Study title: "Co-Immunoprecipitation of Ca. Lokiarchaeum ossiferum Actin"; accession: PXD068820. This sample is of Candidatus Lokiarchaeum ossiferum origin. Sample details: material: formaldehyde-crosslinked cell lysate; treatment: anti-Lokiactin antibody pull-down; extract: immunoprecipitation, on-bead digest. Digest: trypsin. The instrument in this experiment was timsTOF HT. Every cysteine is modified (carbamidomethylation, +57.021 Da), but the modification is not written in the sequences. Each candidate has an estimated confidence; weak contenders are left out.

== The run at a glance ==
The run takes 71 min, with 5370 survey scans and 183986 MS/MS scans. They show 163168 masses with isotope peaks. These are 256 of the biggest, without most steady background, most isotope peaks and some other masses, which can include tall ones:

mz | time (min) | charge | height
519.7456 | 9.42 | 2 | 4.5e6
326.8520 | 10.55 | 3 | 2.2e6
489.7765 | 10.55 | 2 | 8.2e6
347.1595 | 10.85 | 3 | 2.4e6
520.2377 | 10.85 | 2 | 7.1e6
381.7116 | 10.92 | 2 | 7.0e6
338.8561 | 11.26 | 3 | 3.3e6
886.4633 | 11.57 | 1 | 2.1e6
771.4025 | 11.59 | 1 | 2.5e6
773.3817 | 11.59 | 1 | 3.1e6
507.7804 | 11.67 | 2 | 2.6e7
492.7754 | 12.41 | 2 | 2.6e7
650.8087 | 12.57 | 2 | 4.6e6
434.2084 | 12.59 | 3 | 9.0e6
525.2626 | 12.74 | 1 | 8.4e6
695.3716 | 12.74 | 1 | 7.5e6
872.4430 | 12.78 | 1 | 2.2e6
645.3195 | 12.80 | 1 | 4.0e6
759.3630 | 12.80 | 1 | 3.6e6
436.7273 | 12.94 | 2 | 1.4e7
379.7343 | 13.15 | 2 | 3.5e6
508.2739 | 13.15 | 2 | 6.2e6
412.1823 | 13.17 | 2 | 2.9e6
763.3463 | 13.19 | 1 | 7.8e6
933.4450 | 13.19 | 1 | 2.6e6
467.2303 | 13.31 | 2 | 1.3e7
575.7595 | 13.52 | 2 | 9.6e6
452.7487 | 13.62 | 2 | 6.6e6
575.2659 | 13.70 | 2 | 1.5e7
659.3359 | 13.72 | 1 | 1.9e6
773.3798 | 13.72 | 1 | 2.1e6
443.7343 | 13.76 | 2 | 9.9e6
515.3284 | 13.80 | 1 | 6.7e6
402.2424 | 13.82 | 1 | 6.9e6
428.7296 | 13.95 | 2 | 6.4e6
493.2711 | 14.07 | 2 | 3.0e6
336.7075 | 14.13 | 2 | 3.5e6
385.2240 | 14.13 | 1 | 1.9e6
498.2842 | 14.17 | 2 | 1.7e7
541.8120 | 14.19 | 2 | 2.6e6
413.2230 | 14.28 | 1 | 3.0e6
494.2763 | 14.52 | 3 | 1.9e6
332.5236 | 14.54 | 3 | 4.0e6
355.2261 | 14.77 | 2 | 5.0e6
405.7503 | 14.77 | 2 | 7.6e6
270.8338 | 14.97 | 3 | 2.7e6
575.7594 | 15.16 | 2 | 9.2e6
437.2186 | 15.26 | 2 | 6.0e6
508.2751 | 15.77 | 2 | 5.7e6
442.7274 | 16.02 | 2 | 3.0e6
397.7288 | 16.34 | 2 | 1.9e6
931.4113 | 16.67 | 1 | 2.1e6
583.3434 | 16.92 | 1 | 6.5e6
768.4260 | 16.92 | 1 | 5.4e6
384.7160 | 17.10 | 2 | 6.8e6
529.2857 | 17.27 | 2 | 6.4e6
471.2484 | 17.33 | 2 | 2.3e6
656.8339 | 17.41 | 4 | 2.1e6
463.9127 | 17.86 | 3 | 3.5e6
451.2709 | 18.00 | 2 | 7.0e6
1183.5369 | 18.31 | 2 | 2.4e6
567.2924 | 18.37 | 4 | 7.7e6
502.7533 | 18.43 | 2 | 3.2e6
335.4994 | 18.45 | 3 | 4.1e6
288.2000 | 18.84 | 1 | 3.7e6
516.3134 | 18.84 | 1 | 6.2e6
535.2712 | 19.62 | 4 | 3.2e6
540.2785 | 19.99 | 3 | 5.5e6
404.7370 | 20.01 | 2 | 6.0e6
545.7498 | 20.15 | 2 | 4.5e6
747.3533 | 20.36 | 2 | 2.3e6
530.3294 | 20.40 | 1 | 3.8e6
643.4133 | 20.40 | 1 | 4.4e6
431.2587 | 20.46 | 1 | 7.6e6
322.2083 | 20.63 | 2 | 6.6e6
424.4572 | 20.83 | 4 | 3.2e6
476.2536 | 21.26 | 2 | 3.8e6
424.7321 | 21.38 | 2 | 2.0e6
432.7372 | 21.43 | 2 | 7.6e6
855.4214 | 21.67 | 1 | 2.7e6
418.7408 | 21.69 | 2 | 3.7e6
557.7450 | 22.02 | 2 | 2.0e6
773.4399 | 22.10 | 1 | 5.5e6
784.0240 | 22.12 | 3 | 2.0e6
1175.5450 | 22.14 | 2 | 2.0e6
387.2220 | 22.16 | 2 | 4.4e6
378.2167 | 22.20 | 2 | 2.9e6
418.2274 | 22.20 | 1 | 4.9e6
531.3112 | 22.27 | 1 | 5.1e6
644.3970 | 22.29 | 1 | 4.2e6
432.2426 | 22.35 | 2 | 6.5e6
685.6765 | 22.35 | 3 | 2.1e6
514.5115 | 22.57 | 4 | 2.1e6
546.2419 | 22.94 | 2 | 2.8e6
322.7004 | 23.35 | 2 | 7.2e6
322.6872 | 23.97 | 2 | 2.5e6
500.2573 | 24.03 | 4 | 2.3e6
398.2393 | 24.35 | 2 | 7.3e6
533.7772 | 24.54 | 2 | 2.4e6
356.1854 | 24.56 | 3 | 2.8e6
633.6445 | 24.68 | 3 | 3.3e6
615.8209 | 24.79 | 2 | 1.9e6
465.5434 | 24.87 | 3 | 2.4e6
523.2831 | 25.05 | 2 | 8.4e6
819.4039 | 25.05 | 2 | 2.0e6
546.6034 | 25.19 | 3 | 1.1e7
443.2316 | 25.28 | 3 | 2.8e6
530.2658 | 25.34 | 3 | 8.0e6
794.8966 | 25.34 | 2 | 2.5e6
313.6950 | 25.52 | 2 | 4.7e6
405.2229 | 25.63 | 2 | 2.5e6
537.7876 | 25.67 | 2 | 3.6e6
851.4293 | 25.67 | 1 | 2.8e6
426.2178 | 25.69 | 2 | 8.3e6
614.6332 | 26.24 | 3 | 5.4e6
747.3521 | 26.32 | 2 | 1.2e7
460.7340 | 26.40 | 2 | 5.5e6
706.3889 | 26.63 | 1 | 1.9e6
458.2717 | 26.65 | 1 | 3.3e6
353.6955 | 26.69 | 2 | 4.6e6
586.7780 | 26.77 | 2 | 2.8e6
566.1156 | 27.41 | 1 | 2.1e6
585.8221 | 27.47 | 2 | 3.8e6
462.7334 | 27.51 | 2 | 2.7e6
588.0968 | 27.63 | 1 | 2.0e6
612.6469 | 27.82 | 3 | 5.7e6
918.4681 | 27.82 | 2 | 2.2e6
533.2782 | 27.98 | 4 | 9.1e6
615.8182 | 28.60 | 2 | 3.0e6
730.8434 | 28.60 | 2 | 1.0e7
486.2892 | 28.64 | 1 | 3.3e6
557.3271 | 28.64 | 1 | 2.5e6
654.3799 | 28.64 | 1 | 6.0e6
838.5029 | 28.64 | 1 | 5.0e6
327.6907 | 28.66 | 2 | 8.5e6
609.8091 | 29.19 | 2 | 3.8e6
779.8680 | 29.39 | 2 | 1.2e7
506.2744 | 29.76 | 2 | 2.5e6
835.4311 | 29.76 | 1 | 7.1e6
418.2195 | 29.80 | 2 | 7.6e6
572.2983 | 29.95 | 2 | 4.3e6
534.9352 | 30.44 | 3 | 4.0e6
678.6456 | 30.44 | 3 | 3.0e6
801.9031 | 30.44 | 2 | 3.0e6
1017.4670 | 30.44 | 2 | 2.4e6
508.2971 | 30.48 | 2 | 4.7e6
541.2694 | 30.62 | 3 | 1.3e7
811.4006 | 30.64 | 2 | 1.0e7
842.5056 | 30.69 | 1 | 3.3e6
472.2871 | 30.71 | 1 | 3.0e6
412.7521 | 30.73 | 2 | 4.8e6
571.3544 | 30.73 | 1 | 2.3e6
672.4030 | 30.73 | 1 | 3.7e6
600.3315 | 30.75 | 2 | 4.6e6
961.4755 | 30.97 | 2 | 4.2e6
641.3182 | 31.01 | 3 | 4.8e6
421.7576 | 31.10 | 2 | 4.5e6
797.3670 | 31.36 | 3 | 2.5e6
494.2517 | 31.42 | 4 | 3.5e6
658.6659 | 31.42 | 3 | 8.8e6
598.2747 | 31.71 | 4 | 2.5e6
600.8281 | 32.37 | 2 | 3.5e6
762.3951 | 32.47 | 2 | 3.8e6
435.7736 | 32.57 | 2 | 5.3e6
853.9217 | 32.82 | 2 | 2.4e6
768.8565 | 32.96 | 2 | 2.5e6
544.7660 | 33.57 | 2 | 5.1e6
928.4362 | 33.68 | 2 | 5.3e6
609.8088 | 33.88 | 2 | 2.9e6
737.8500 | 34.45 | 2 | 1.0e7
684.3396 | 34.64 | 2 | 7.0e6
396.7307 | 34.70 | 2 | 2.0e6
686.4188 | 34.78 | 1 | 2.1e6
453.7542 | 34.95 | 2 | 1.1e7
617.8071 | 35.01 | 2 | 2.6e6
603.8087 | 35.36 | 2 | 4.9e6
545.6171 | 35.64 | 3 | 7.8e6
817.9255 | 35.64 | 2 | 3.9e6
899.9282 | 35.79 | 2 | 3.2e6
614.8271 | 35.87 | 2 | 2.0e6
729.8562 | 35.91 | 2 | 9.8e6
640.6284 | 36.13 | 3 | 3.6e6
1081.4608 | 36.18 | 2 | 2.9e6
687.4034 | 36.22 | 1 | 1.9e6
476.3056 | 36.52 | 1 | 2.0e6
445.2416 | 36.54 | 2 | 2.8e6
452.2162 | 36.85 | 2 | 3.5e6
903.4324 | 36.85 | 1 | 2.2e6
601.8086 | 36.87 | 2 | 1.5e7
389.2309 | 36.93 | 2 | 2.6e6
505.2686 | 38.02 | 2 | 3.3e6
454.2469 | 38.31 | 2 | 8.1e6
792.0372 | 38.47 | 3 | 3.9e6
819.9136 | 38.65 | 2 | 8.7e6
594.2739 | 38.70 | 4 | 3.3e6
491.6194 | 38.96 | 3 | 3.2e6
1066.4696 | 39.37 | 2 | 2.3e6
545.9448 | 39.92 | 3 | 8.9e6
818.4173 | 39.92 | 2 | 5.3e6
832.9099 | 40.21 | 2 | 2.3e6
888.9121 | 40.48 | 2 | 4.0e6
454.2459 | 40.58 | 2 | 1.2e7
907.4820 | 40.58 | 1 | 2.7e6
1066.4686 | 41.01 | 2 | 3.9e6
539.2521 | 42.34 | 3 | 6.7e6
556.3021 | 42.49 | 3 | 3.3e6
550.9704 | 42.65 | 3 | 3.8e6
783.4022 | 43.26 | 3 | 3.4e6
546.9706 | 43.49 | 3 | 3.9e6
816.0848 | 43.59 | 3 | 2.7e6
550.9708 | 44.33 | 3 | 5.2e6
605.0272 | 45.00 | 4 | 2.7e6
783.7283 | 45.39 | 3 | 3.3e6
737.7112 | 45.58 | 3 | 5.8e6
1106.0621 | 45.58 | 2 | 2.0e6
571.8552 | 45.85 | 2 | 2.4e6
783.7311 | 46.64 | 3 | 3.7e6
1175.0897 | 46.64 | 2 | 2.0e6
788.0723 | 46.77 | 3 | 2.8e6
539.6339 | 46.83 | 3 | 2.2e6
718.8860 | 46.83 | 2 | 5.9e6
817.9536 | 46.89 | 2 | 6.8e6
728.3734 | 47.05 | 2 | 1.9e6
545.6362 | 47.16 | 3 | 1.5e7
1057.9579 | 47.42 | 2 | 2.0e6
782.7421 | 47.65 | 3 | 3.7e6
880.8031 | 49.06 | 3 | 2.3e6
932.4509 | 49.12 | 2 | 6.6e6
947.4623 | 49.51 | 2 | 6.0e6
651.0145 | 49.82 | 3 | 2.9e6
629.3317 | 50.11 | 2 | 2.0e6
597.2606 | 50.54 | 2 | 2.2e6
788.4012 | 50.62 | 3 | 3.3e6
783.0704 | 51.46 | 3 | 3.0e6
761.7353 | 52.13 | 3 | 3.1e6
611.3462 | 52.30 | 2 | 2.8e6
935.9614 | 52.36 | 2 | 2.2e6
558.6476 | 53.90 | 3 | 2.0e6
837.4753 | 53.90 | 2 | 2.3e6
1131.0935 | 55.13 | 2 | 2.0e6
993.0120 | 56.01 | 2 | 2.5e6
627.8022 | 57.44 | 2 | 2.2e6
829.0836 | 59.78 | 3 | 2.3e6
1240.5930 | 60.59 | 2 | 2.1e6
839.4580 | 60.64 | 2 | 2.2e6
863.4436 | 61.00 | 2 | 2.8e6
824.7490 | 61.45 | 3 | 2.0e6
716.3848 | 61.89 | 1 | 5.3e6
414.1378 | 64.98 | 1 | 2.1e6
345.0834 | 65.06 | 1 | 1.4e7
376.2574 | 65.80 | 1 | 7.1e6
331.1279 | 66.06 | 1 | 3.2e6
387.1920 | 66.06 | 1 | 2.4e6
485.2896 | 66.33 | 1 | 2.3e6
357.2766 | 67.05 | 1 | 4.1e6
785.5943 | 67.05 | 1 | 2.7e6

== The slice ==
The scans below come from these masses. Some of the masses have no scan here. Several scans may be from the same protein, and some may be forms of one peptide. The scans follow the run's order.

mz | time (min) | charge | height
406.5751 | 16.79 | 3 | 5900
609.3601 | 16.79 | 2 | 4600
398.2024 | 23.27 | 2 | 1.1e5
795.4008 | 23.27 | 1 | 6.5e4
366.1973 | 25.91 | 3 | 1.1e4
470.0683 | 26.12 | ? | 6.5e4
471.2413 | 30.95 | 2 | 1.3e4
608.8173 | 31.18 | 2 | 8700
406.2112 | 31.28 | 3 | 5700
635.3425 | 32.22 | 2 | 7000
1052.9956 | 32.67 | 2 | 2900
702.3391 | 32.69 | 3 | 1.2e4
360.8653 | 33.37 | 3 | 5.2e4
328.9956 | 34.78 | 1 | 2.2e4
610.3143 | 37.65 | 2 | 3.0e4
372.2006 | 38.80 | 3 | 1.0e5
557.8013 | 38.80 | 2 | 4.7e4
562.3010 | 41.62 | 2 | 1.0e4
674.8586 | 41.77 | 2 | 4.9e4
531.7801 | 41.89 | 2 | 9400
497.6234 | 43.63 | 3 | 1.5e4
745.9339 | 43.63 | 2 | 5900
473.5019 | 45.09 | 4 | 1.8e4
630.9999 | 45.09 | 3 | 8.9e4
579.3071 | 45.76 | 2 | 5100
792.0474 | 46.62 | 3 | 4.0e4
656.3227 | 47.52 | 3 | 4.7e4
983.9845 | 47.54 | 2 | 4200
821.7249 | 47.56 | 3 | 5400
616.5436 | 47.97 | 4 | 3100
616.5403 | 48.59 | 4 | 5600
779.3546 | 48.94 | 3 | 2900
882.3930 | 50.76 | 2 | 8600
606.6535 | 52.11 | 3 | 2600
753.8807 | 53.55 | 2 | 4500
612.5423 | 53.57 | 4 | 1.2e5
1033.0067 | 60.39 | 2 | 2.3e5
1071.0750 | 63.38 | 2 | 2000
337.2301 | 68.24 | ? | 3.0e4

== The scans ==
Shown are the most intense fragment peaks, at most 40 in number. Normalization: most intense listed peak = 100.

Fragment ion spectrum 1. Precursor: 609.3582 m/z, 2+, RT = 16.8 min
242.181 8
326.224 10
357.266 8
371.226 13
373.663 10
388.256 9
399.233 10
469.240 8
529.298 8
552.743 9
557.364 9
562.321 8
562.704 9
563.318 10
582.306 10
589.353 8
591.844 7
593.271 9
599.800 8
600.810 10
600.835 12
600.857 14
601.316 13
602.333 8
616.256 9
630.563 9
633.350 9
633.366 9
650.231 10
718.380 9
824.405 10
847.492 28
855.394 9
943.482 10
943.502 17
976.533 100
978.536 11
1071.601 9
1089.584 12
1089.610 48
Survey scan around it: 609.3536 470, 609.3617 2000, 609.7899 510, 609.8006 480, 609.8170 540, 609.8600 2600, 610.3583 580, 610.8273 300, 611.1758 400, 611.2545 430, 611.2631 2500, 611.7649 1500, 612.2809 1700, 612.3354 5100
Peak annotations: b3 at 371.226, y5 at 562.321, prec-17^2 at 600.835, y6 at 633.350, y8 at 847.492, b9 at 943.502, y9 at 976.533, b10 at 1071.601, y10 at 1089.610
Putative peptide: KIETIASAEKK
Estimated probability: 99%
Next best: none close

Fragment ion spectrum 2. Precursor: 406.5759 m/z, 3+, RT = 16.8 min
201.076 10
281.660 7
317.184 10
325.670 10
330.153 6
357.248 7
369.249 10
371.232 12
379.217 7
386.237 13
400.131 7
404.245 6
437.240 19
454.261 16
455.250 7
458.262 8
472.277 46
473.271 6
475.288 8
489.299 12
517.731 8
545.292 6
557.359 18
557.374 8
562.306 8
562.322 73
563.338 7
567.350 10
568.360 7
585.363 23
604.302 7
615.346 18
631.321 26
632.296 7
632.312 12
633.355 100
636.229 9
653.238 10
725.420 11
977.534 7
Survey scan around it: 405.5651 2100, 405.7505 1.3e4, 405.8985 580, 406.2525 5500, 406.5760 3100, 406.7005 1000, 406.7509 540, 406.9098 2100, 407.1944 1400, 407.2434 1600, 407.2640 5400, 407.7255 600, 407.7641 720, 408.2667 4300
The same neutral mass as scan 1, at another charge and at about the same time. Shared peaks include that scan's b3, y5 and y6.
Peak annotations: y5^2 at 281.660, y6^2 at 317.184, b3 at 371.232, y3-18 at 386.237, y3 at 404.245, b4-18 at 454.261, b4-17 at 455.250, y4-17 at 458.262, b4 at 472.277, y4 at 475.288, y5-17 at 545.292, y5 at 562.322, b5-18 at 567.350, b5 at 585.363, y6-18 at 615.346, y6 at 633.355, b7-18 at 725.420
Putative peptide: KIETIASAEKK
Estimated probability: 99%
Next best: none close

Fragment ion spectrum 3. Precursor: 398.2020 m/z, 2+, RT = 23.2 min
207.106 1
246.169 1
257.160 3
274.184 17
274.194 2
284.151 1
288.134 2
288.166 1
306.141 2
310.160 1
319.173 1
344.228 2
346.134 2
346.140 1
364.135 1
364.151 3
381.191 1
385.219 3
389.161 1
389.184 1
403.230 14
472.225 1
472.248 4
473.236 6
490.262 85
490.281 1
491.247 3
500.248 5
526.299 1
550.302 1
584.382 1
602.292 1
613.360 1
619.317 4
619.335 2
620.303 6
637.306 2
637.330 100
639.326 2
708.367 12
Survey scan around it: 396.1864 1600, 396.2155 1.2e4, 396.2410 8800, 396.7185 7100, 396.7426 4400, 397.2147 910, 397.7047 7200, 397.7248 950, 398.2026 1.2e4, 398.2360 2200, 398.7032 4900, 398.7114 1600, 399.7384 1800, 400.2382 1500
Peak annotations: y2-17 at 257.160, y2 at 274.184, b3-18 at 288.134, b3 at 306.141, y5-18^2 at 310.160, int(FSE-18) at 346.140, int(FSE) at 364.151, y3-18 at 385.219, y3 at 403.230, y4-18 at 472.248, y4-17 at 473.236, y4 at 490.262, y5-18 at 619.317, y5-17 at 620.303, y5 at 637.330, y6 at 708.367
Putative peptide: SAFSEVR
Estimated probability: 99%
Next best: none close

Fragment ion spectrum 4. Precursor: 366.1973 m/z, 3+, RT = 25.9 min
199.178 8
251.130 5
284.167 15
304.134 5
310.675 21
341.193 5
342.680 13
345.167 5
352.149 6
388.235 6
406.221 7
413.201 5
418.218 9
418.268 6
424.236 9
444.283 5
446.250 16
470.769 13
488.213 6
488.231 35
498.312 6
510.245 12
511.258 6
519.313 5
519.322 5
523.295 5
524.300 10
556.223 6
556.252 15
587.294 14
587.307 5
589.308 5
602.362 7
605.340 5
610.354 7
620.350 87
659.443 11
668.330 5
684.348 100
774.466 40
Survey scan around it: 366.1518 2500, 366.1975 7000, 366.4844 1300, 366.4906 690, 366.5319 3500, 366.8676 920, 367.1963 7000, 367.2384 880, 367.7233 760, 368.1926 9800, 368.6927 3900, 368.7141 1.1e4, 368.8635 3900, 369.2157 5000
Peak annotations: y2 at 284.167, int(VM(ox)G) at 304.134, y3 at 341.193, y6^2 at 342.680, y4 at 488.231, y5-64 at 523.295, y5 at 587.294, y6-64 at 620.350, y6 at 684.348
Putative peptide: GEIIPVM(ox)GHK
Estimated probability: 50%
Next best: GELIPVM(ox)GHK, 50%
The I/L forms fit the peaks equally well.

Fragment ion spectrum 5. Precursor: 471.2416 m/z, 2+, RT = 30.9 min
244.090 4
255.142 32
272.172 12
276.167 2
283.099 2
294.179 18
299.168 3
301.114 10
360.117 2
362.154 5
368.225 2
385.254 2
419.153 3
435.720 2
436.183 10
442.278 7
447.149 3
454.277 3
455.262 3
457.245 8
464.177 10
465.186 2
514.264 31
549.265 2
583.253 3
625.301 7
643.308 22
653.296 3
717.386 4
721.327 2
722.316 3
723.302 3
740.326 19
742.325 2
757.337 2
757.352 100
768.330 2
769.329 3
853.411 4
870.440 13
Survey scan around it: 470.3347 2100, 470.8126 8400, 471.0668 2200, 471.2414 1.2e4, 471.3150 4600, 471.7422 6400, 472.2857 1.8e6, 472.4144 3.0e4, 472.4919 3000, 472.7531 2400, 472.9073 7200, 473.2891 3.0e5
Peak annotations: int(NE) at 244.090, y2 at 294.179, b3 at 299.168, int(NEG) at 301.114, y7^2 at 435.720, y3 at 457.245, int(NEGY) at 464.177, y4 at 514.264, y5-18 at 625.301, y5 at 643.308, y6-17 at 740.326, y6 at 757.352, y7-17 at 853.411, y7 at 870.440
Putative peptide: ALNEGYFK
Estimated probability: 99%
Next best: none close

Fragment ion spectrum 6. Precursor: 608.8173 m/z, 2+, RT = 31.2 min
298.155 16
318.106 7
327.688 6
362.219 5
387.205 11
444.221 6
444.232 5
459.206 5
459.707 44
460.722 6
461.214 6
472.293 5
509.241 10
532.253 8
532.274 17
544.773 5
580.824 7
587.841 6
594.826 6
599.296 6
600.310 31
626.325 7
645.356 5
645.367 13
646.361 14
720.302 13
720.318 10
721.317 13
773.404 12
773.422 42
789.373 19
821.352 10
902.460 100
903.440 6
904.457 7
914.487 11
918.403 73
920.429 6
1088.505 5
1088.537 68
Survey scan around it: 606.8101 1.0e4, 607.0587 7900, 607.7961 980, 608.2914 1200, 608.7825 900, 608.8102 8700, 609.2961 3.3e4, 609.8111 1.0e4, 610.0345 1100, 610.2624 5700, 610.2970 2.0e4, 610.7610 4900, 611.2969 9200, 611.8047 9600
Peak annotations: b2-17 at 298.155, y6^2 at 387.205, b3 at 444.221, y4 at 532.274, y8^2 at 544.773, prec-17^2 at 600.310, y5 at 645.356, y6 at 773.422, y7 at 902.460, y8 at 1088.537
Putative peptide: KWEQLVEER
Estimated probability: 99%
Next best: none close

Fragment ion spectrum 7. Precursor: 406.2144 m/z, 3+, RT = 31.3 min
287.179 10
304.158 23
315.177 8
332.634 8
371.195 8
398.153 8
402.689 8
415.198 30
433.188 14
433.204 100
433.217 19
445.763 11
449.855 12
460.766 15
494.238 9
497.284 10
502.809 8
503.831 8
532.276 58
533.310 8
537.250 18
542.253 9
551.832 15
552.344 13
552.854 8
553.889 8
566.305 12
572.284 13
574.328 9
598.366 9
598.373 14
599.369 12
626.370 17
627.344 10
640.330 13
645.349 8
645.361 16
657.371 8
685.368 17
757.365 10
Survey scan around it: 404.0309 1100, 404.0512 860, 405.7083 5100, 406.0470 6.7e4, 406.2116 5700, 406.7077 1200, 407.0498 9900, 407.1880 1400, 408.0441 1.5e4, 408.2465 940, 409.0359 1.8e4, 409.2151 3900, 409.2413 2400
Peak annotations: y2 at 304.158, b2 at 315.177, int(EQL) at 371.195, y3-18 at 415.198, y3 at 433.204, y4 at 532.276, b4 at 572.284, y5-18 at 627.344, y5 at 645.361, a5 at 657.371, b5 at 685.368
Putative peptide: KWEQLVEER
Estimated probability: 99%
Next best: none close

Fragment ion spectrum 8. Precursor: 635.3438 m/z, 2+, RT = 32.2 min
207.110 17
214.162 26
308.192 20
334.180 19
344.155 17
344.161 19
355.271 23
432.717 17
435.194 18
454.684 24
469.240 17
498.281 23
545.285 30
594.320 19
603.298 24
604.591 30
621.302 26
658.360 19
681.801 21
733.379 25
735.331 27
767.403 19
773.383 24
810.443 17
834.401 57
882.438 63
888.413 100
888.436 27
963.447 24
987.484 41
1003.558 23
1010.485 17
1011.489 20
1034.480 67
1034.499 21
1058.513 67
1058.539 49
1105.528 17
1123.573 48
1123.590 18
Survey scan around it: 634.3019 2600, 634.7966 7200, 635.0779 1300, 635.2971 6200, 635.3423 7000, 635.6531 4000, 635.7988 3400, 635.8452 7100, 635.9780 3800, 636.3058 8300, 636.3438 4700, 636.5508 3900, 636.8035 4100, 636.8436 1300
Peak annotations: b8-18^2 at 432.717, b7 at 767.403, b8 at 882.438, b9 at 1010.485, b9 iso1 at 1011.489, b10 at 1123.573
Putative peptide: (pyro)-QRVAEVTDQIK
Estimated probability: 90%
Next best: none close
Likely co-fragmented peptide: YAAEVNMDEVK, charge 2, m/z 634.80; its peaks: y6 at 735.331, y7 at 834.401, y8 at 963.447, y9 at 1034.480

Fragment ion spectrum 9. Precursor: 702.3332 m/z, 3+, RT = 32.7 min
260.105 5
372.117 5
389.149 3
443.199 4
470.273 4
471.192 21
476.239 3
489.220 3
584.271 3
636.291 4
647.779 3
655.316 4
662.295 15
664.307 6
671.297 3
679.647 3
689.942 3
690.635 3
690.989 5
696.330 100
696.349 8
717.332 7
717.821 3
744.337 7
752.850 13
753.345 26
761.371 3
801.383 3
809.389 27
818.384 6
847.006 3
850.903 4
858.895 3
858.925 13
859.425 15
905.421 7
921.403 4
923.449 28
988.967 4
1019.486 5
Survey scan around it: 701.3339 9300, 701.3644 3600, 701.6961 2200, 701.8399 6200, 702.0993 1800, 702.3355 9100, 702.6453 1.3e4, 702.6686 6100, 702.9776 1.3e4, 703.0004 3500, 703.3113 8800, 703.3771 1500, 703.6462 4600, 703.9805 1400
Peak annotations: b2 at 260.105, b3-17 at 372.117, b3 at 389.149, int(LARE) at 470.273, b4-17 at 471.192, b5-17 at 584.271, b6-17 at 655.316, y6 at 662.295, b12-17^2 at 664.307, prec-18^3 at 696.330, y13^2 at 717.332, y7-17 at 744.337, y14^2 at 752.850, y7 at 761.371, y15^2 at 809.389, y8 at 818.384, y16^2 at 858.925, y16^2 iso1 at 859.425, y9 at 905.421, b17-18^2 at 921.403, y17^2 at 923.449, y18^2 at 988.967
Putative peptide: QMEVLAREENSGVDDADVK
Estimated probability: 99%
Next best: none close

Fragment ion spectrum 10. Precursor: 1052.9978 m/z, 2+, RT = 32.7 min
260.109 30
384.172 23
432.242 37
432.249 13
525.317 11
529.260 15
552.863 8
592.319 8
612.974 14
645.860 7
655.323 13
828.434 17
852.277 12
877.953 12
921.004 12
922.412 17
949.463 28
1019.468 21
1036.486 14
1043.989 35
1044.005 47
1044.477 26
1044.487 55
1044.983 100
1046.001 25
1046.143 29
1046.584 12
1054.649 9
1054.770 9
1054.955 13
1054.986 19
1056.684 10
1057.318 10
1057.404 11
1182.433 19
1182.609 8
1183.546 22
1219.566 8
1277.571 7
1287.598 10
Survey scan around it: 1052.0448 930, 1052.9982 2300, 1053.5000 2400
Peak annotations: b2 at 260.109, y4 at 432.249, y5-18 at 529.260, b6-17 at 655.323, b7 at 828.434, y10 at 1019.468, prec-18^2 at 1043.989, prec-17^2 at 1044.477, prec-18^2 iso1 at 1044.487, prec-18^2 iso2 at 1044.983, b10-17 at 1183.546, y12 at 1277.571, b11 at 1287.598
Putative peptide: QMEVLAREENSGVDDADVK
Estimated probability: 90%
Next best: none close

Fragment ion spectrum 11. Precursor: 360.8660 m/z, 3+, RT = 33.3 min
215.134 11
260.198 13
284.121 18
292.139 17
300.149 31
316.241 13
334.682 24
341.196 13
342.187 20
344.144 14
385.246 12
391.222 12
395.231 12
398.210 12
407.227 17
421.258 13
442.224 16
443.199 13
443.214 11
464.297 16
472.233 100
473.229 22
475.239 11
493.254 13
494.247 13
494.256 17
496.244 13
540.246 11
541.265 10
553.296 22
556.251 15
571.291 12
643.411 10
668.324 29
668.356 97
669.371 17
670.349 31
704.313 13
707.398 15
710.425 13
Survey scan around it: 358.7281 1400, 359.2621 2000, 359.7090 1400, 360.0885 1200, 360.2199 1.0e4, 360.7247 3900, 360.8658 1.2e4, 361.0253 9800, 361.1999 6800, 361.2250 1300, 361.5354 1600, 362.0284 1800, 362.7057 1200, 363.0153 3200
Peak annotations: y6^2 at 334.682, y3 at 341.196, y7^2 at 391.222, b4-18 at 395.231, y4 at 472.233, y5 at 571.291, y6 at 668.356
Putative peptide: GEIIPVMGHK
Estimated probability: 50%
Next best: GELIPVMGHK, 50%
The I/L forms fit the peaks equally well.

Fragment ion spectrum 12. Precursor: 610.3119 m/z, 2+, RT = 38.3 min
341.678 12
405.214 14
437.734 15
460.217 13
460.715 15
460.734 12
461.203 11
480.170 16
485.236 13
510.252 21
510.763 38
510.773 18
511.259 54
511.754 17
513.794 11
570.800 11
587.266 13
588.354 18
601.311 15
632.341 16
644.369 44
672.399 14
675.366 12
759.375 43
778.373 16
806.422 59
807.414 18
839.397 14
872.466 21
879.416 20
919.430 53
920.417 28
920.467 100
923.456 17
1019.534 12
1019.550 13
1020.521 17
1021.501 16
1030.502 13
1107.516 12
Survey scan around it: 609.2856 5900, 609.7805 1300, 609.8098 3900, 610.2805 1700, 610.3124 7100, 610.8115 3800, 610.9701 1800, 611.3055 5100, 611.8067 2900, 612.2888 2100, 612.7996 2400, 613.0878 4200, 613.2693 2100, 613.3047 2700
Peak annotations: y8^2 at 460.734, b5 at 485.236, y5 at 588.354, prec-18^2 at 601.311, y7 at 806.422, y8 at 920.467, y9 at 1019.534
Putative peptide: AEVNAM(ox)WAALK
Estimated probability: 99%
Next best: none close

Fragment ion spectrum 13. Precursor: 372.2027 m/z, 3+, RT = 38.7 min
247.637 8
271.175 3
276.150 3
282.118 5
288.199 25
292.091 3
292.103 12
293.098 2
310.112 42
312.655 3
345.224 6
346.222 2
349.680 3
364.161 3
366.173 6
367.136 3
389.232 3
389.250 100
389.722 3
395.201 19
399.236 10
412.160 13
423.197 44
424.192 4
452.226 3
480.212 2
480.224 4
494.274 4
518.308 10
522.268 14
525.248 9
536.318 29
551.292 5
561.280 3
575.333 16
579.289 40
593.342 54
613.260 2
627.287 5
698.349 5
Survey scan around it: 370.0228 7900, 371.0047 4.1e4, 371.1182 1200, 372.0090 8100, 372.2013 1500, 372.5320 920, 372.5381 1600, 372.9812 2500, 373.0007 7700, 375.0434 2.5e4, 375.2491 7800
Peak annotations: y2-17 at 271.175, a3 at 282.118, y2 at 288.199, b3-18 at 292.103, b3 at 310.112, y3 at 389.250, a4 at 395.201, b4 at 423.197, a5 at 494.274, y4-18 at 518.308, b5 at 522.268, y4 at 536.318, a6 at 551.292, b6-18 at 561.280, y5-18 at 575.333, b6 at 579.289, y5 at 593.342
Putative peptide: GDHLVGFTLR
Estimated probability: 99%
Next best: none close

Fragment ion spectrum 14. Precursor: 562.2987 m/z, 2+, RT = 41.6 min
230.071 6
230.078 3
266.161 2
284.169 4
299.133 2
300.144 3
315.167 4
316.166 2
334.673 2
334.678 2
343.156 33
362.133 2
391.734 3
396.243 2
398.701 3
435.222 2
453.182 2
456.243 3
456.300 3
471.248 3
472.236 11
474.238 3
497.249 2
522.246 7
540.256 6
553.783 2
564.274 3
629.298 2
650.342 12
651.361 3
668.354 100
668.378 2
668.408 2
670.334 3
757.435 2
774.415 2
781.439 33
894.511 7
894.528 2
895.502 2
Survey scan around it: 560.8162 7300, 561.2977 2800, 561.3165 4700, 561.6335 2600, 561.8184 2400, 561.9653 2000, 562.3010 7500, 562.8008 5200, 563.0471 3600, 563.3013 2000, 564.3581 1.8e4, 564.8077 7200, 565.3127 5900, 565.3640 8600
Peak annotations: b2 at 230.078, y2-18 at 266.161, y2 at 284.169, a3 at 315.167, y6^2 at 334.678, b3 at 343.156, b4 at 456.243, y4 at 472.236, int(PVMGH) at 522.246, prec-17^2 at 553.783, y6 at 668.354, y7 at 781.439, y8 at 894.528
Putative peptide: (carb)-GEIIPVMGHK
Estimated probability: 85%
Next best: none close

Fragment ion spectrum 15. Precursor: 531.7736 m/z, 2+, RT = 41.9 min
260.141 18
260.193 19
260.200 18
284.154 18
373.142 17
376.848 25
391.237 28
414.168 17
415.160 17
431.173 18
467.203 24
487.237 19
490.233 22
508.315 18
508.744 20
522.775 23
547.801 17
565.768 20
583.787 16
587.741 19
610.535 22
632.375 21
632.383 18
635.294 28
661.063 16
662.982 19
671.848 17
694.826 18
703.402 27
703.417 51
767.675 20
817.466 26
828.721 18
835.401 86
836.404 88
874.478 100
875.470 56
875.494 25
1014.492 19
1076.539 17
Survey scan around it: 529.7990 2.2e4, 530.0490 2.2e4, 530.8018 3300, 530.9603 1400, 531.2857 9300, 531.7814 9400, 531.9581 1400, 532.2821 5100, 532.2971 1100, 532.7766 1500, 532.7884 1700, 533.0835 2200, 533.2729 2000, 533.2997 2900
Peak annotations: y2 at 260.200, y3 at 391.237, b5 at 431.173, prec-18^2 at 522.775, y6 at 632.383, y7 at 703.417, y8 at 817.466, y9 at 874.478
Putative peptide: GMGNAVAAMKI
Estimated probability: 99%
Next best: none close

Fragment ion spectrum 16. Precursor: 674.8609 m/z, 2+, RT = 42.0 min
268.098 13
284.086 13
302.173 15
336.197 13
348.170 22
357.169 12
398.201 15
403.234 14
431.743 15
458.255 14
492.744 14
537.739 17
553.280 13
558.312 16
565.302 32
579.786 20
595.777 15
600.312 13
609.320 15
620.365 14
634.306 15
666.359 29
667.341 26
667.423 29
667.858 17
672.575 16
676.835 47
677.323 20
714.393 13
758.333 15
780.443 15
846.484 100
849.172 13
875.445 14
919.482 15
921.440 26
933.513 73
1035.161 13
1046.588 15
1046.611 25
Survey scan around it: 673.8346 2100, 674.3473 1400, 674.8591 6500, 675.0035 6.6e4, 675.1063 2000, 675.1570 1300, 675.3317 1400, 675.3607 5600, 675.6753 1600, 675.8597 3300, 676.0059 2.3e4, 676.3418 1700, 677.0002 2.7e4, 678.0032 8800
Peak annotations: int(TSL) at 302.173, b4-18 at 398.201, y8-18^2 at 458.255, y10-18^2 at 558.312, y11-17^2 at 609.320, prec-17^2 at 666.359, y7 at 846.484, y8 at 933.513, y9 at 1046.588
Putative peptide: NTSLSPANIYIR
Estimated probability: 90%
Next best: none close

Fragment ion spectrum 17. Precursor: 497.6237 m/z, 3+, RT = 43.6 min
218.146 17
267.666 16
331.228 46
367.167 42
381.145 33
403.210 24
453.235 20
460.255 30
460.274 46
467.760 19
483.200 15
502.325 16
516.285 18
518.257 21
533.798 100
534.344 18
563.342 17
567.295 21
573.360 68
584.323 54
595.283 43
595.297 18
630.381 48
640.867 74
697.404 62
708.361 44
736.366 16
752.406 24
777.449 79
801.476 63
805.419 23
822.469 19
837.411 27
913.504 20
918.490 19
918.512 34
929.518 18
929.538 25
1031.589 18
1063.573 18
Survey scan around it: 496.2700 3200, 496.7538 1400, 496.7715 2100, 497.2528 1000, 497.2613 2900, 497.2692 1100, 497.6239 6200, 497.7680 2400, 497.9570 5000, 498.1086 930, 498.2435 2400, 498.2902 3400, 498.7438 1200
Peak annotations: y2 at 218.146, y3 at 331.228, b7^2 at 403.210, y4 at 460.274, y9^2 at 533.798, y5 at 573.360, y10^2 at 584.323, y11^2 at 640.867, y12^2 at 697.404, y7 at 801.476, b7 at 805.419, b8 at 918.512, y8 at 929.538, b9 at 1031.589
Putative peptide: PIITHQDLIELAK
Estimated probability: 99%
Next best: none close

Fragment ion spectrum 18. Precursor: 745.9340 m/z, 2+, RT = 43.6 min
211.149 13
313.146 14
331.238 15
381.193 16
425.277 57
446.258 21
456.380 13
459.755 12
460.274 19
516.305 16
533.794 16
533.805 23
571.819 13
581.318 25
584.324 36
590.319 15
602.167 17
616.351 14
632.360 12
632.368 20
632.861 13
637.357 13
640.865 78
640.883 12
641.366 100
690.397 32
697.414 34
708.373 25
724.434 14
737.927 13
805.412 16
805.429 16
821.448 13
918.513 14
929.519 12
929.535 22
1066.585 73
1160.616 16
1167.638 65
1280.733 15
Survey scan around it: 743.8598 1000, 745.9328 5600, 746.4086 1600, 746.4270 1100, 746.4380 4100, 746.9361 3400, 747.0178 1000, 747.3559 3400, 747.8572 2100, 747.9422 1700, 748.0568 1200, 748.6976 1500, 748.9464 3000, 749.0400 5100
The same neutral mass as scan 17, at another charge and at about the same time. The peaks in common include that scan's b7, b8, y4, y8, y9^2, y10^2, y11^2 and y12^2.
Peak annotations: y3 at 331.238, b4 at 425.277, b8^2 at 459.755, y4 at 460.274, b9^2 at 516.305, y9^2 at 533.794, b10-18^2 at 571.819, y10^2 at 584.324, y11-17^2 at 632.360, y11-17^2 iso1 at 632.861, b11^2 at 637.357, y11^2 at 640.865, y11^2 iso1 at 641.366, b6 at 690.397, y12^2 at 697.414, b7 at 805.412, b8 at 918.513, y8 at 929.535, y9 at 1066.585, b10 at 1160.616, y10 at 1167.638, y11 at 1280.733
Putative peptide: PIITHQDLIELAK
Estimated probability: 99%
Next best: none close

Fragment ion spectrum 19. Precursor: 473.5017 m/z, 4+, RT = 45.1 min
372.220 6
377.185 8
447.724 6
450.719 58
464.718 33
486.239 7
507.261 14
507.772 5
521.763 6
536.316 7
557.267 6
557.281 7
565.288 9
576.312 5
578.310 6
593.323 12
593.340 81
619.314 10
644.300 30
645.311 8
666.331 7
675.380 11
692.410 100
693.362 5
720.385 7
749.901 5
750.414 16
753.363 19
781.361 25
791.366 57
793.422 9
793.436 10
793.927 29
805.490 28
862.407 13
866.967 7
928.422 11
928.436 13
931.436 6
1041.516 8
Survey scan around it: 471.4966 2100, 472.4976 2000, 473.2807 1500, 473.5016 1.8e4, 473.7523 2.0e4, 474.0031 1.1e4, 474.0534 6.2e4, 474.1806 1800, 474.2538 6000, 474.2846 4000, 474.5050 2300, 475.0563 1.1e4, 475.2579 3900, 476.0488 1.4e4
Peak annotations: y3-17 at 372.220, y4 at 536.316, y5-17 at 576.312, y15^3 at 578.310, y5 at 593.340, y6-17 at 675.380, y6 at 692.410, y13^2 at 749.901, y14^2 at 793.422, y7 at 805.490, y15^2 at 866.967, b9-18 at 931.436
Putative peptide: SAFSEVRGDHLVGFTLR
Estimated probability: 90%
Next best: none close

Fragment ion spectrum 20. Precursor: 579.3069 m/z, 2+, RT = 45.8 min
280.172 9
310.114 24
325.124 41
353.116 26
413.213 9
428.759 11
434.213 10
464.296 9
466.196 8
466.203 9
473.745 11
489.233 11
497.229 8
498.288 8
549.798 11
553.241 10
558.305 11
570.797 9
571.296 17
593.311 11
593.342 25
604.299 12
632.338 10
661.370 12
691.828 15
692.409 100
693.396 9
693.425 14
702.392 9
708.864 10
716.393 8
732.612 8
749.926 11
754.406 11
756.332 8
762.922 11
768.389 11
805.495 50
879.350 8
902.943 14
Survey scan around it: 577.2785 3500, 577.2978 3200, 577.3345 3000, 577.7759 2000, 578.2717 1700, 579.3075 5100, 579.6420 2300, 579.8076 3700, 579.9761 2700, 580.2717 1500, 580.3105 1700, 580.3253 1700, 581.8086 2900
Peak annotations: a3 at 325.124, b3 at 353.116, b4 at 466.203, prec-17^2 at 570.797, y5 at 593.342, y6 at 692.409, y7 at 805.495
Putative peptide: (carb)-GDHLVGFTLR
Estimated probability: 35%
Next best: none close

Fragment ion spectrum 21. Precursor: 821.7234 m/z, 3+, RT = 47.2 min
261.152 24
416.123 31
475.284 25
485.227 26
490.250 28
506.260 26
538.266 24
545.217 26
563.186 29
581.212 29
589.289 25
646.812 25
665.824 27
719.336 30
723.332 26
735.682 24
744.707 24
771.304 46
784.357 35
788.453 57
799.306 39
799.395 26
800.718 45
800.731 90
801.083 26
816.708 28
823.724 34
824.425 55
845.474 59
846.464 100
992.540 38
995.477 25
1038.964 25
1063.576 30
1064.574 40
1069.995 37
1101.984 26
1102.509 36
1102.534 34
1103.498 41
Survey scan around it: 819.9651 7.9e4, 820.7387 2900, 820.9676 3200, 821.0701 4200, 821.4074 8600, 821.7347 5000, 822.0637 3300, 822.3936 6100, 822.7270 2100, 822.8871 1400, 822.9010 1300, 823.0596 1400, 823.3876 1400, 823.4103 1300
Peak annotations: b9^2 at 538.266, b6 at 719.336, y18^2 at 1101.984
Putative peptide: LFEEEADKITIEEM(ox)DHWGVR
Estimated probability: 60%
Next best: none close

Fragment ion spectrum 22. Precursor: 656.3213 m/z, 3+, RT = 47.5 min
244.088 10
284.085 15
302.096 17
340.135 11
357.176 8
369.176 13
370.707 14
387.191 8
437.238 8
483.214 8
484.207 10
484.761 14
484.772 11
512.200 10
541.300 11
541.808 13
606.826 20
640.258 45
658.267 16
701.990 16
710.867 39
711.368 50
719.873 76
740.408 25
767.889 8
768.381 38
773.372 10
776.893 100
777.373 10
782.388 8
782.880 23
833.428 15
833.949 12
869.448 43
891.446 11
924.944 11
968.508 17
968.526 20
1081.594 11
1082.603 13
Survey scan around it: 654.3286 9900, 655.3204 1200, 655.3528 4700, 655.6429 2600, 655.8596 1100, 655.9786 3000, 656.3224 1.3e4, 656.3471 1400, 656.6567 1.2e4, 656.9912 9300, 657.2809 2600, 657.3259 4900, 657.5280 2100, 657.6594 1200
Peak annotations: b3-18 at 284.085, b3 at 302.096, int(LNE) at 357.176, y6^2 at 370.707, y8^2 at 484.761, b5-17 at 512.200, y9^2 at 541.300, y10^2 at 606.826, b6-18 at 640.258, b6 at 658.267, y12-18^2 at 710.867, y12-17^2 at 711.368, y12^2 at 719.873, y6 at 740.408, y13-18^2 at 767.889, y13-17^2 at 768.381, y13^2 at 776.893, y14^2 at 833.428, y7 at 869.448, y8 at 968.508, y9 at 1081.594, y9 iso1 at 1082.603
Putative peptide: EGDLNEPMLVEHDLSIR
Estimated probability: 99%
Next best: none close

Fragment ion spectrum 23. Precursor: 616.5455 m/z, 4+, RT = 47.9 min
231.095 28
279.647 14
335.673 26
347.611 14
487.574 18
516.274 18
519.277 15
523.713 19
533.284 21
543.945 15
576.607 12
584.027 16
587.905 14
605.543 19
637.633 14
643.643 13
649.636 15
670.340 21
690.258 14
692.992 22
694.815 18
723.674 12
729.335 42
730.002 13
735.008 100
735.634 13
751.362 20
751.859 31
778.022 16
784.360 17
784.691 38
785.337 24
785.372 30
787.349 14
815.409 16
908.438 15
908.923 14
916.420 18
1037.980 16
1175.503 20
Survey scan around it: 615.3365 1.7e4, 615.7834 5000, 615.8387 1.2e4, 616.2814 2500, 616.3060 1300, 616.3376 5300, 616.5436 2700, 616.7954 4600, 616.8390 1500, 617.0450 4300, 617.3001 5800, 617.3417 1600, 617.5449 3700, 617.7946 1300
Peak annotations: y5^2 at 335.673, y4 at 533.284, y13^3 at 543.945, y5 at 670.340, y11^2 at 694.815, y18^3 at 735.008, y12^2 at 751.362, y12^2 iso1 at 751.859, y6 at 785.372, y13^2 at 815.409, y15^2 at 908.438, y7 at 916.420
Putative peptide: LFEEEADKITIEEMDHW(ox)GVR
Estimated probability: 35%
Next best: none close

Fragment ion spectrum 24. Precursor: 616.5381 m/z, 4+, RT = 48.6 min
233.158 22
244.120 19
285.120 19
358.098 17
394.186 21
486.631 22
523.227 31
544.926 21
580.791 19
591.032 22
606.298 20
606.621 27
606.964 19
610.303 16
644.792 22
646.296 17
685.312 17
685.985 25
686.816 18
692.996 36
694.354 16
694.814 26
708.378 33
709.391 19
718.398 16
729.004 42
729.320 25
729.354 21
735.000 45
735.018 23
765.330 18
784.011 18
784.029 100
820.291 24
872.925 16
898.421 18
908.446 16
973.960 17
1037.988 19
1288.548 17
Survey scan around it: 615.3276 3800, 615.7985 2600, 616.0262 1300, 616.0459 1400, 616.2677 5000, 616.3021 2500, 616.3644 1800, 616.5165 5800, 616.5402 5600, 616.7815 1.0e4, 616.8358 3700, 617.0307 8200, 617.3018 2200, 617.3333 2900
Peak annotations: y8^2 at 523.227, y11^2 at 694.814, y18^3 at 735.000, y19^3 at 784.029, y14^2 at 872.925, y15^2 at 908.446
Putative peptide: LFEEEADKITIEEM(ox)DHWGVR
Estimated probability: 90%
Next best: none close

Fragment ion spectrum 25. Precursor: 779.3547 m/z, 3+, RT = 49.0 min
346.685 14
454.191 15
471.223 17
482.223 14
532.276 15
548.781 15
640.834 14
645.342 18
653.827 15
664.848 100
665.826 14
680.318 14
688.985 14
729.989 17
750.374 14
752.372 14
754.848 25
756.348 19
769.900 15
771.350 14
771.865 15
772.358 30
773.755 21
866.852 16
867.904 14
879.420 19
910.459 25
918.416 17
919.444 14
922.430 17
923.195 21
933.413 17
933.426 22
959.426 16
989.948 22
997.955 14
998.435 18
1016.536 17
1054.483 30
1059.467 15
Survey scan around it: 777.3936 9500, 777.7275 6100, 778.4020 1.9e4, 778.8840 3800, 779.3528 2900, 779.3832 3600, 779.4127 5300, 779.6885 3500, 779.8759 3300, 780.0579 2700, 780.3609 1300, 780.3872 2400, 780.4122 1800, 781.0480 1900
Peak annotations: b4-17 at 454.191, b4 at 471.223, y13^2 at 754.848, y16^2 at 933.426, y17^2 at 997.955, y18^2 at 1054.483
Putative peptide: NNLEDELDDELMADKSEDIK
Estimated probability: 60%
Next best: none close

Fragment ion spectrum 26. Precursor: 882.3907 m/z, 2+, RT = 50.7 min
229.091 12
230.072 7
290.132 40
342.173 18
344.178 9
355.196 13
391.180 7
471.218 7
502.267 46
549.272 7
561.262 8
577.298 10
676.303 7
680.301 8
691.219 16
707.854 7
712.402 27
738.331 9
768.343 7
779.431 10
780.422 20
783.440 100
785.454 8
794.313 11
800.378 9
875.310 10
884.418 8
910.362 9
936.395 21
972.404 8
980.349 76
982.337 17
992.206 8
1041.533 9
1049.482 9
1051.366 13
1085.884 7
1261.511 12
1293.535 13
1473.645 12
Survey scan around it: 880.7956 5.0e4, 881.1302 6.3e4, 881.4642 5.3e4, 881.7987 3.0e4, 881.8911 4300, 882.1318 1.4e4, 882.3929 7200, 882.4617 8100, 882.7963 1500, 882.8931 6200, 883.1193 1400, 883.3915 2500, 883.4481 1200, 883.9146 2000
Peak annotations: b2 at 229.091, b3 at 342.173, b4 at 471.218, y5 at 577.298, y13^2 at 768.343, y8 at 936.395, y9 at 1049.482, y11 at 1293.535
Putative peptide: NNLEDELDDELMADK
Estimated probability: 90%
Next best: none close

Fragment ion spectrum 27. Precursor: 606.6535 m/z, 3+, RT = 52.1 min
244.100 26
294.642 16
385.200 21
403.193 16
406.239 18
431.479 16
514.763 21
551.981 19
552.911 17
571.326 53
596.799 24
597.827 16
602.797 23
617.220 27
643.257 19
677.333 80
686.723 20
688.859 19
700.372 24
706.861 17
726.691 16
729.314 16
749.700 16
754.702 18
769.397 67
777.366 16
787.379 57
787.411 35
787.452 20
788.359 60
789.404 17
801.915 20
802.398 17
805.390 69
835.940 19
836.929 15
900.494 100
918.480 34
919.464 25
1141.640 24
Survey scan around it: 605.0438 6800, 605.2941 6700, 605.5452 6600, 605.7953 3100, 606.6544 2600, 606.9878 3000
Peak annotations: b7-18^2 at 385.200, y6^2 at 403.193, b10^2 at 571.326, y5 at 677.333, b6 at 700.372, b7-18 at 769.397, y6-18 at 787.379, b7 at 787.411, y6-17 at 788.359, y6 at 805.390, y14^2 at 835.940, b8 at 900.494, y7 at 918.480, b10 at 1141.640
Putative peptide: FRLPDASLLQICQEK
Estimated probability: 90%
Next best: none close

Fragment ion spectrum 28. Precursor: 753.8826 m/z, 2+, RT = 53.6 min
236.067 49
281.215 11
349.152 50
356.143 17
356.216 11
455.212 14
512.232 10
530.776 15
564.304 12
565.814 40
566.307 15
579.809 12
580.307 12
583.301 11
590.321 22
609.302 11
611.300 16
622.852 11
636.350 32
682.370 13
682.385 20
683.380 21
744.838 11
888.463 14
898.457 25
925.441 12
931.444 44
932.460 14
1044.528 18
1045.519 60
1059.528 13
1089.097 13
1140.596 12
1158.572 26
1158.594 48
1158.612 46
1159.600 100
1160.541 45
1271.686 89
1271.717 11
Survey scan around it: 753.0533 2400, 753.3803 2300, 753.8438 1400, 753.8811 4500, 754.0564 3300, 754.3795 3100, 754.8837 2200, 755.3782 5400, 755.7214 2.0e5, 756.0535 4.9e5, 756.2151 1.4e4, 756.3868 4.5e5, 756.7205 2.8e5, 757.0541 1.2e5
Peak annotations: y2 at 236.067, y3 at 349.152, int(PEE) at 356.143, int(PEEV) at 455.212, b10^2 at 579.809, b10^2 iso1 at 580.307, b5 at 583.301, y5 at 609.302, b11^2 at 636.350, b6 at 682.370, b8 at 898.457, b9 at 1045.519, b10-18 at 1140.596, b10 at 1158.612, b11 at 1271.686
Putative peptide: VKPEEVSEFLLGC
Estimated probability: 99%
Next best: none close

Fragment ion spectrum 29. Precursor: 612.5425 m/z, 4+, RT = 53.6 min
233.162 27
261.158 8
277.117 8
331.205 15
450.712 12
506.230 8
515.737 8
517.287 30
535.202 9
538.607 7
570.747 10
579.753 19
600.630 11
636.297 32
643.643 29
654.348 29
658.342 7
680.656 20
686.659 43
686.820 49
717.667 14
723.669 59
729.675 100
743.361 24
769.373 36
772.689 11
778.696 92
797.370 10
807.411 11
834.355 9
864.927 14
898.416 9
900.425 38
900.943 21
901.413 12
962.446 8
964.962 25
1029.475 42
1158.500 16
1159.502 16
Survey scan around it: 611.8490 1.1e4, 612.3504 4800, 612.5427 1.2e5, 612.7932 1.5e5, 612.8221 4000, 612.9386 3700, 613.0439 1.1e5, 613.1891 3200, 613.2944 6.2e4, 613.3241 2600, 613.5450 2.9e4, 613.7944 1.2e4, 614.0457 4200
Relative to scan 24, this peptide measures about 15.98 Da lighter. Shifted by that mass, divided by the ion's charge: that scan's y11^2 to 686.820, y14^2 to 864.927, y18^3 to 729.675, y19^3 to 778.696.
Peak annotations: a2 at 233.162, b2 at 261.158, int(FE) at 277.117, y3 at 331.205, y7^2 at 450.712, y8-18^2 at 506.230, y4 at 517.287, int(FEEE) at 535.202, y13^3 at 538.607, y9-18^2 at 570.747, y9^2 at 579.753, y15^3 at 600.630, y10^2 at 636.297, y16^3 at 643.643, y5 at 654.348, y17^3 at 686.659, y11^2 at 686.820, y18^3 at 729.675, y12^2 at 743.361, y6 at 769.373, y19^3 at 778.696, y13^2 at 807.411, b7 at 834.355, y14^2 at 864.927, y7 at 900.425, b8 at 962.446, y16^2 at 964.962, y9 at 1158.500, y9 iso1 at 1159.502
Putative peptide: LFEEEADKITIEEMDHWGVR
Estimated probability: 99%
Next best: none close

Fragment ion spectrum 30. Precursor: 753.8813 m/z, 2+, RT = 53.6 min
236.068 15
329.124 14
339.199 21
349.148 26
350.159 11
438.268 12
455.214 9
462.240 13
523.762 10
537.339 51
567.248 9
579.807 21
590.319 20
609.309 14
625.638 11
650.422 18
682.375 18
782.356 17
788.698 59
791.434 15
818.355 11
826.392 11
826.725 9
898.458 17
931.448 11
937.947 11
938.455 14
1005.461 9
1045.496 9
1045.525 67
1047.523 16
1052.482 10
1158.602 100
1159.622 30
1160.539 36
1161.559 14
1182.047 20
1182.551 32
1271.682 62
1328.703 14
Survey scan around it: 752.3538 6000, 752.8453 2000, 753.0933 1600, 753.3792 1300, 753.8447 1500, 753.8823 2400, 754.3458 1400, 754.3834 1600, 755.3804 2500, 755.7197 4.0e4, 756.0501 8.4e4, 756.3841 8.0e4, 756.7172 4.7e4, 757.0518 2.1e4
The same precursor as scan 28 and at about the same time. The peaks in common include that scan's b8, b9, b10, b10^2, b11, y2, y3 and y5.
Peak annotations: y2 at 236.068, y3 at 349.148, int(PEEV) at 455.214, y4 at 462.240, b10^2 at 579.807, y5 at 609.309, b6 at 682.375, b8 at 898.458, b9 at 1045.525, b10 at 1158.602, y10 at 1182.551, b11 at 1271.682, b12 at 1328.703
Putative peptide: VKPEEVSEFLLGC
Estimated probability: 99%
Next best: none close

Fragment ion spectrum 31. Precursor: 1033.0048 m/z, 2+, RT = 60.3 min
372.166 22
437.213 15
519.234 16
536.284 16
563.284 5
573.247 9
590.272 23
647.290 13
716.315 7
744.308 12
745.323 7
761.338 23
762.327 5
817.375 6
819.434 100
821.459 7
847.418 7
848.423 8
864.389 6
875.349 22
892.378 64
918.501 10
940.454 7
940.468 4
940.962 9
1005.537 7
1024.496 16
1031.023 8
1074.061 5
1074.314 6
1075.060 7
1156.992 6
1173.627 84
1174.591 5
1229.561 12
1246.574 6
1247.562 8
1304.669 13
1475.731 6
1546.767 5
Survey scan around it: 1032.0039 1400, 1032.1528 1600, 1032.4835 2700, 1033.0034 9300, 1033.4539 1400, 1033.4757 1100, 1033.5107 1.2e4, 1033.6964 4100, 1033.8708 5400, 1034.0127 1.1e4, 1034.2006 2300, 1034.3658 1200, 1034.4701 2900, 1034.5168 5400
Peak annotations: b3 at 372.166, y3 at 437.213, b4 at 519.234, y4 at 536.284, b5-17 at 573.247, b5 at 590.272, b6 at 647.290, b7-17 at 744.308, b7 at 761.338, y7 at 819.434, y16^2 at 847.418, b8-17 at 875.349, b8 at 892.378, y8 at 918.501, y17^2 at 940.468, y17^2 iso1 at 940.962, y9 at 1005.537, prec-17^2 at 1024.496, y11 at 1173.627, b12 at 1246.574, y12 at 1304.669, y14 at 1475.731, y15 at 1546.767
Putative peptide: NAWFAGNMPASVPSVVFDR
Estimated probability: 99%
Next best: none close

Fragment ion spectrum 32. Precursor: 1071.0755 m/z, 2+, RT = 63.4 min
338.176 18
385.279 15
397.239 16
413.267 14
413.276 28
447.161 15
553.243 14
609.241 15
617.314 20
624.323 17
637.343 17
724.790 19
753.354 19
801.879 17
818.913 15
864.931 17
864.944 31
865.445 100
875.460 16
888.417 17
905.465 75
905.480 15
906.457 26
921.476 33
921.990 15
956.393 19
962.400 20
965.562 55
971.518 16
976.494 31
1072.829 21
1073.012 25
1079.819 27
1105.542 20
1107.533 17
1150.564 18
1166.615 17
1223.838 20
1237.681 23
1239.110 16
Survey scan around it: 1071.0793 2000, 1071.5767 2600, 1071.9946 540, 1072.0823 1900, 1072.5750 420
Peak annotations: y2 at 338.176, a4 at 385.279, b4 at 413.276, y4 at 637.343, y15^2 at 864.944, y7 at 905.465, y16^2 at 921.476, b9 at 965.562, y8 at 976.494, y9 at 1105.542
Putative peptide: SIVLPQDLVAEAPGNIWYR
Estimated probability: 90%
Next best: none close

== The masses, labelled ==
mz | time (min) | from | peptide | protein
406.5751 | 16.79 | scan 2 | KIETIASAEKK | Chromosome partition protein Smc (A0ABY6HUL0)
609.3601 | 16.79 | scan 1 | KIETIASAEKK | Chromosome partition protein Smc (A0ABY6HUL0)
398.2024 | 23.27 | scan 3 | SAFSEVR | 3-ketoacyl-CoA thiolase (A0ABY6HRC0)
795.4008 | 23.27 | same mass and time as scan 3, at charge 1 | SAFSEVR | 3-ketoacyl-CoA thiolase (A0ABY6HRC0)
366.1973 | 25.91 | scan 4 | GEIIPVM(ox)GHK (I or L uncertain) | 3-ketoacyl-CoA thiolase (A0ABY6HRC0)
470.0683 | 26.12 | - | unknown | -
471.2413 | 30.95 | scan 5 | ALNEGYFK | 3-ketoacyl-CoA thiolase (A0ABY6HRC0)
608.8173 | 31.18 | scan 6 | KWEQLVEER | Chromosome partition protein Smc (A0ABY6HUL0)
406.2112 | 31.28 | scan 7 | KWEQLVEER | Chromosome partition protein Smc (A0ABY6HUL0)
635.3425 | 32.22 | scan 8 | (pyro)-QRVAEVTDQIK | Chromosome partition protein Smc (A0ABY6HUL0)
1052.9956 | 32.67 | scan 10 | QMEVLAREENSGVDDADVK | Chromosome partition protein Smc (A0ABY6HUL0)
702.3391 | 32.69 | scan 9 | QMEVLAREENSGVDDADVK | Chromosome partition protein Smc (A0ABY6HUL0)
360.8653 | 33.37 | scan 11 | GEIIPVMGHK (I or L uncertain) | 3-ketoacyl-CoA thiolase (A0ABY6HRC0)
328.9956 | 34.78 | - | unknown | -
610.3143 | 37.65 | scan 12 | AEVNAM(ox)WAALK | Chromosome partition protein Smc (A0ABY6HUL0)
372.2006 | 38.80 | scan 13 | GDHLVGFTLR | 3-ketoacyl-CoA thiolase (A0ABY6HRC0)
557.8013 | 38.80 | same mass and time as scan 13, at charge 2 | GDHLVGFTLR | 3-ketoacyl-CoA thiolase (A0ABY6HRC0)
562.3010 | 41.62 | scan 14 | (carb)-GEIIPVMGHK | 3-ketoacyl-CoA thiolase (A0ABY6HRC0)
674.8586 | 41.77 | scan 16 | NTSLSPANIYIR | DNA-directed RNA polymerase RBP11-like dimerisation domain-containing protein (A0ABY6HQ79)
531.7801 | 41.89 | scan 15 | GMGNAVAAMKI | DNA-directed RNA polymerase RBP11-like dimerisation domain-containing protein (A0ABY6HQ79)
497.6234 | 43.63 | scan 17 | PIITHQDLIELAK | Chromosome partition protein Smc (A0ABY6HUL0)
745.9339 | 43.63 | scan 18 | PIITHQDLIELAK | Chromosome partition protein Smc (A0ABY6HUL0)
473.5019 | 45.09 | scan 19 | SAFSEVRGDHLVGFTLR | 3-ketoacyl-CoA thiolase (A0ABY6HRC0)
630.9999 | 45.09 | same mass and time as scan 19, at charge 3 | SAFSEVRGDHLVGFTLR | 3-ketoacyl-CoA thiolase (A0ABY6HRC0)
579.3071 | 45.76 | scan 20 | (carb)-GDHLVGFTLR (only a guess) | 3-ketoacyl-CoA thiolase (A0ABY6HRC0), if the peptide is right
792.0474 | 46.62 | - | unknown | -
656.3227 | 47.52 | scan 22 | EGDLNEPMLVEHDLSIR | 3-ketoacyl-CoA thiolase (A0ABY6HRC0)
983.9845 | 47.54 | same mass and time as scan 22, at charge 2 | EGDLNEPMLVEHDLSIR | 3-ketoacyl-CoA thiolase (A0ABY6HRC0)
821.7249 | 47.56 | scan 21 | LFEEEADKITIEEM(ox)DHWGVR (uncertain) | 3-ketoacyl-CoA thiolase (A0ABY6HRC0), if the peptide is right
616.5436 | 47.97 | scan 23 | LFEEEADKITIEEMDHW(ox)GVR (only a guess) | 3-ketoacyl-CoA thiolase (A0ABY6HRC0), if the peptide is right
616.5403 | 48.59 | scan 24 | LFEEEADKITIEEM(ox)DHWGVR | 3-ketoacyl-CoA thiolase (A0ABY6HRC0)
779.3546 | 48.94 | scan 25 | NNLEDELDDELMADKSEDIK (uncertain) | DNA-directed RNA polymerase RBP11-like dimerisation domain-containing protein (A0ABY6HQ79), if the peptide is right
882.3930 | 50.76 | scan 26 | NNLEDELDDELMADK | DNA-directed RNA polymerase RBP11-like dimerisation domain-containing protein (A0ABY6HQ79)
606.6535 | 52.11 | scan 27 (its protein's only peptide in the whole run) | FRLPDASLLQICQEK | ASCH domain-containing protein (A0ABY6HWK2) (rests on one peptide)
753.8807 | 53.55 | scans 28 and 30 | VKPEEVSEFLLGC | 3-ketoacyl-CoA thiolase (A0ABY6HRC0)
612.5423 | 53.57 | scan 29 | LFEEEADKITIEEMDHWGVR | 3-ketoacyl-CoA thiolase (A0ABY6HRC0)
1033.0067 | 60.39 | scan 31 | NAWFAGNMPASVPSVVFDR | 3-ketoacyl-CoA thiolase (A0ABY6HRC0)
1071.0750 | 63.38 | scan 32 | SIVLPQDLVAEAPGNIWYR | 3-ketoacyl-CoA thiolase (A0ABY6HRC0)
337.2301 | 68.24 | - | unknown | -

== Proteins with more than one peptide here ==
- Scans 1, 2, 6, 7, 8, 9, 10, 12, 17 and 18: 6 peptides of Chromosome partition protein Smc (NEF87_002546, A0ABY6HUL0). These scans cover residues 2-14, 29-39, 64-82, 86-96 and 180-199 of its 206 residues.
- Scans 3, 4, 5, 11, 13, 14, 19, 22, 24, 28, 29, 30, 31 and 32: 10 peptides of 3-ketoacyl-CoA thiolase (NEF87_001314, A0ABY6HRC0). These scans cover residues 28-44, 55-67, 81-99, 143-161, 179-198 and 206-240 of its 437 residues. Scans 20, 21 and 23 may belong here too.
- Scans 15, 16 and 26: 3 peptides of DNA-directed RNA polymerase RBP11-like dimerisation domain-containing protein (NEF87_001956, A0ABY6HQ79). These scans cover residues 4-18, 99-110 and 134-144 of its 144 residues. Scan 25 may belong here too.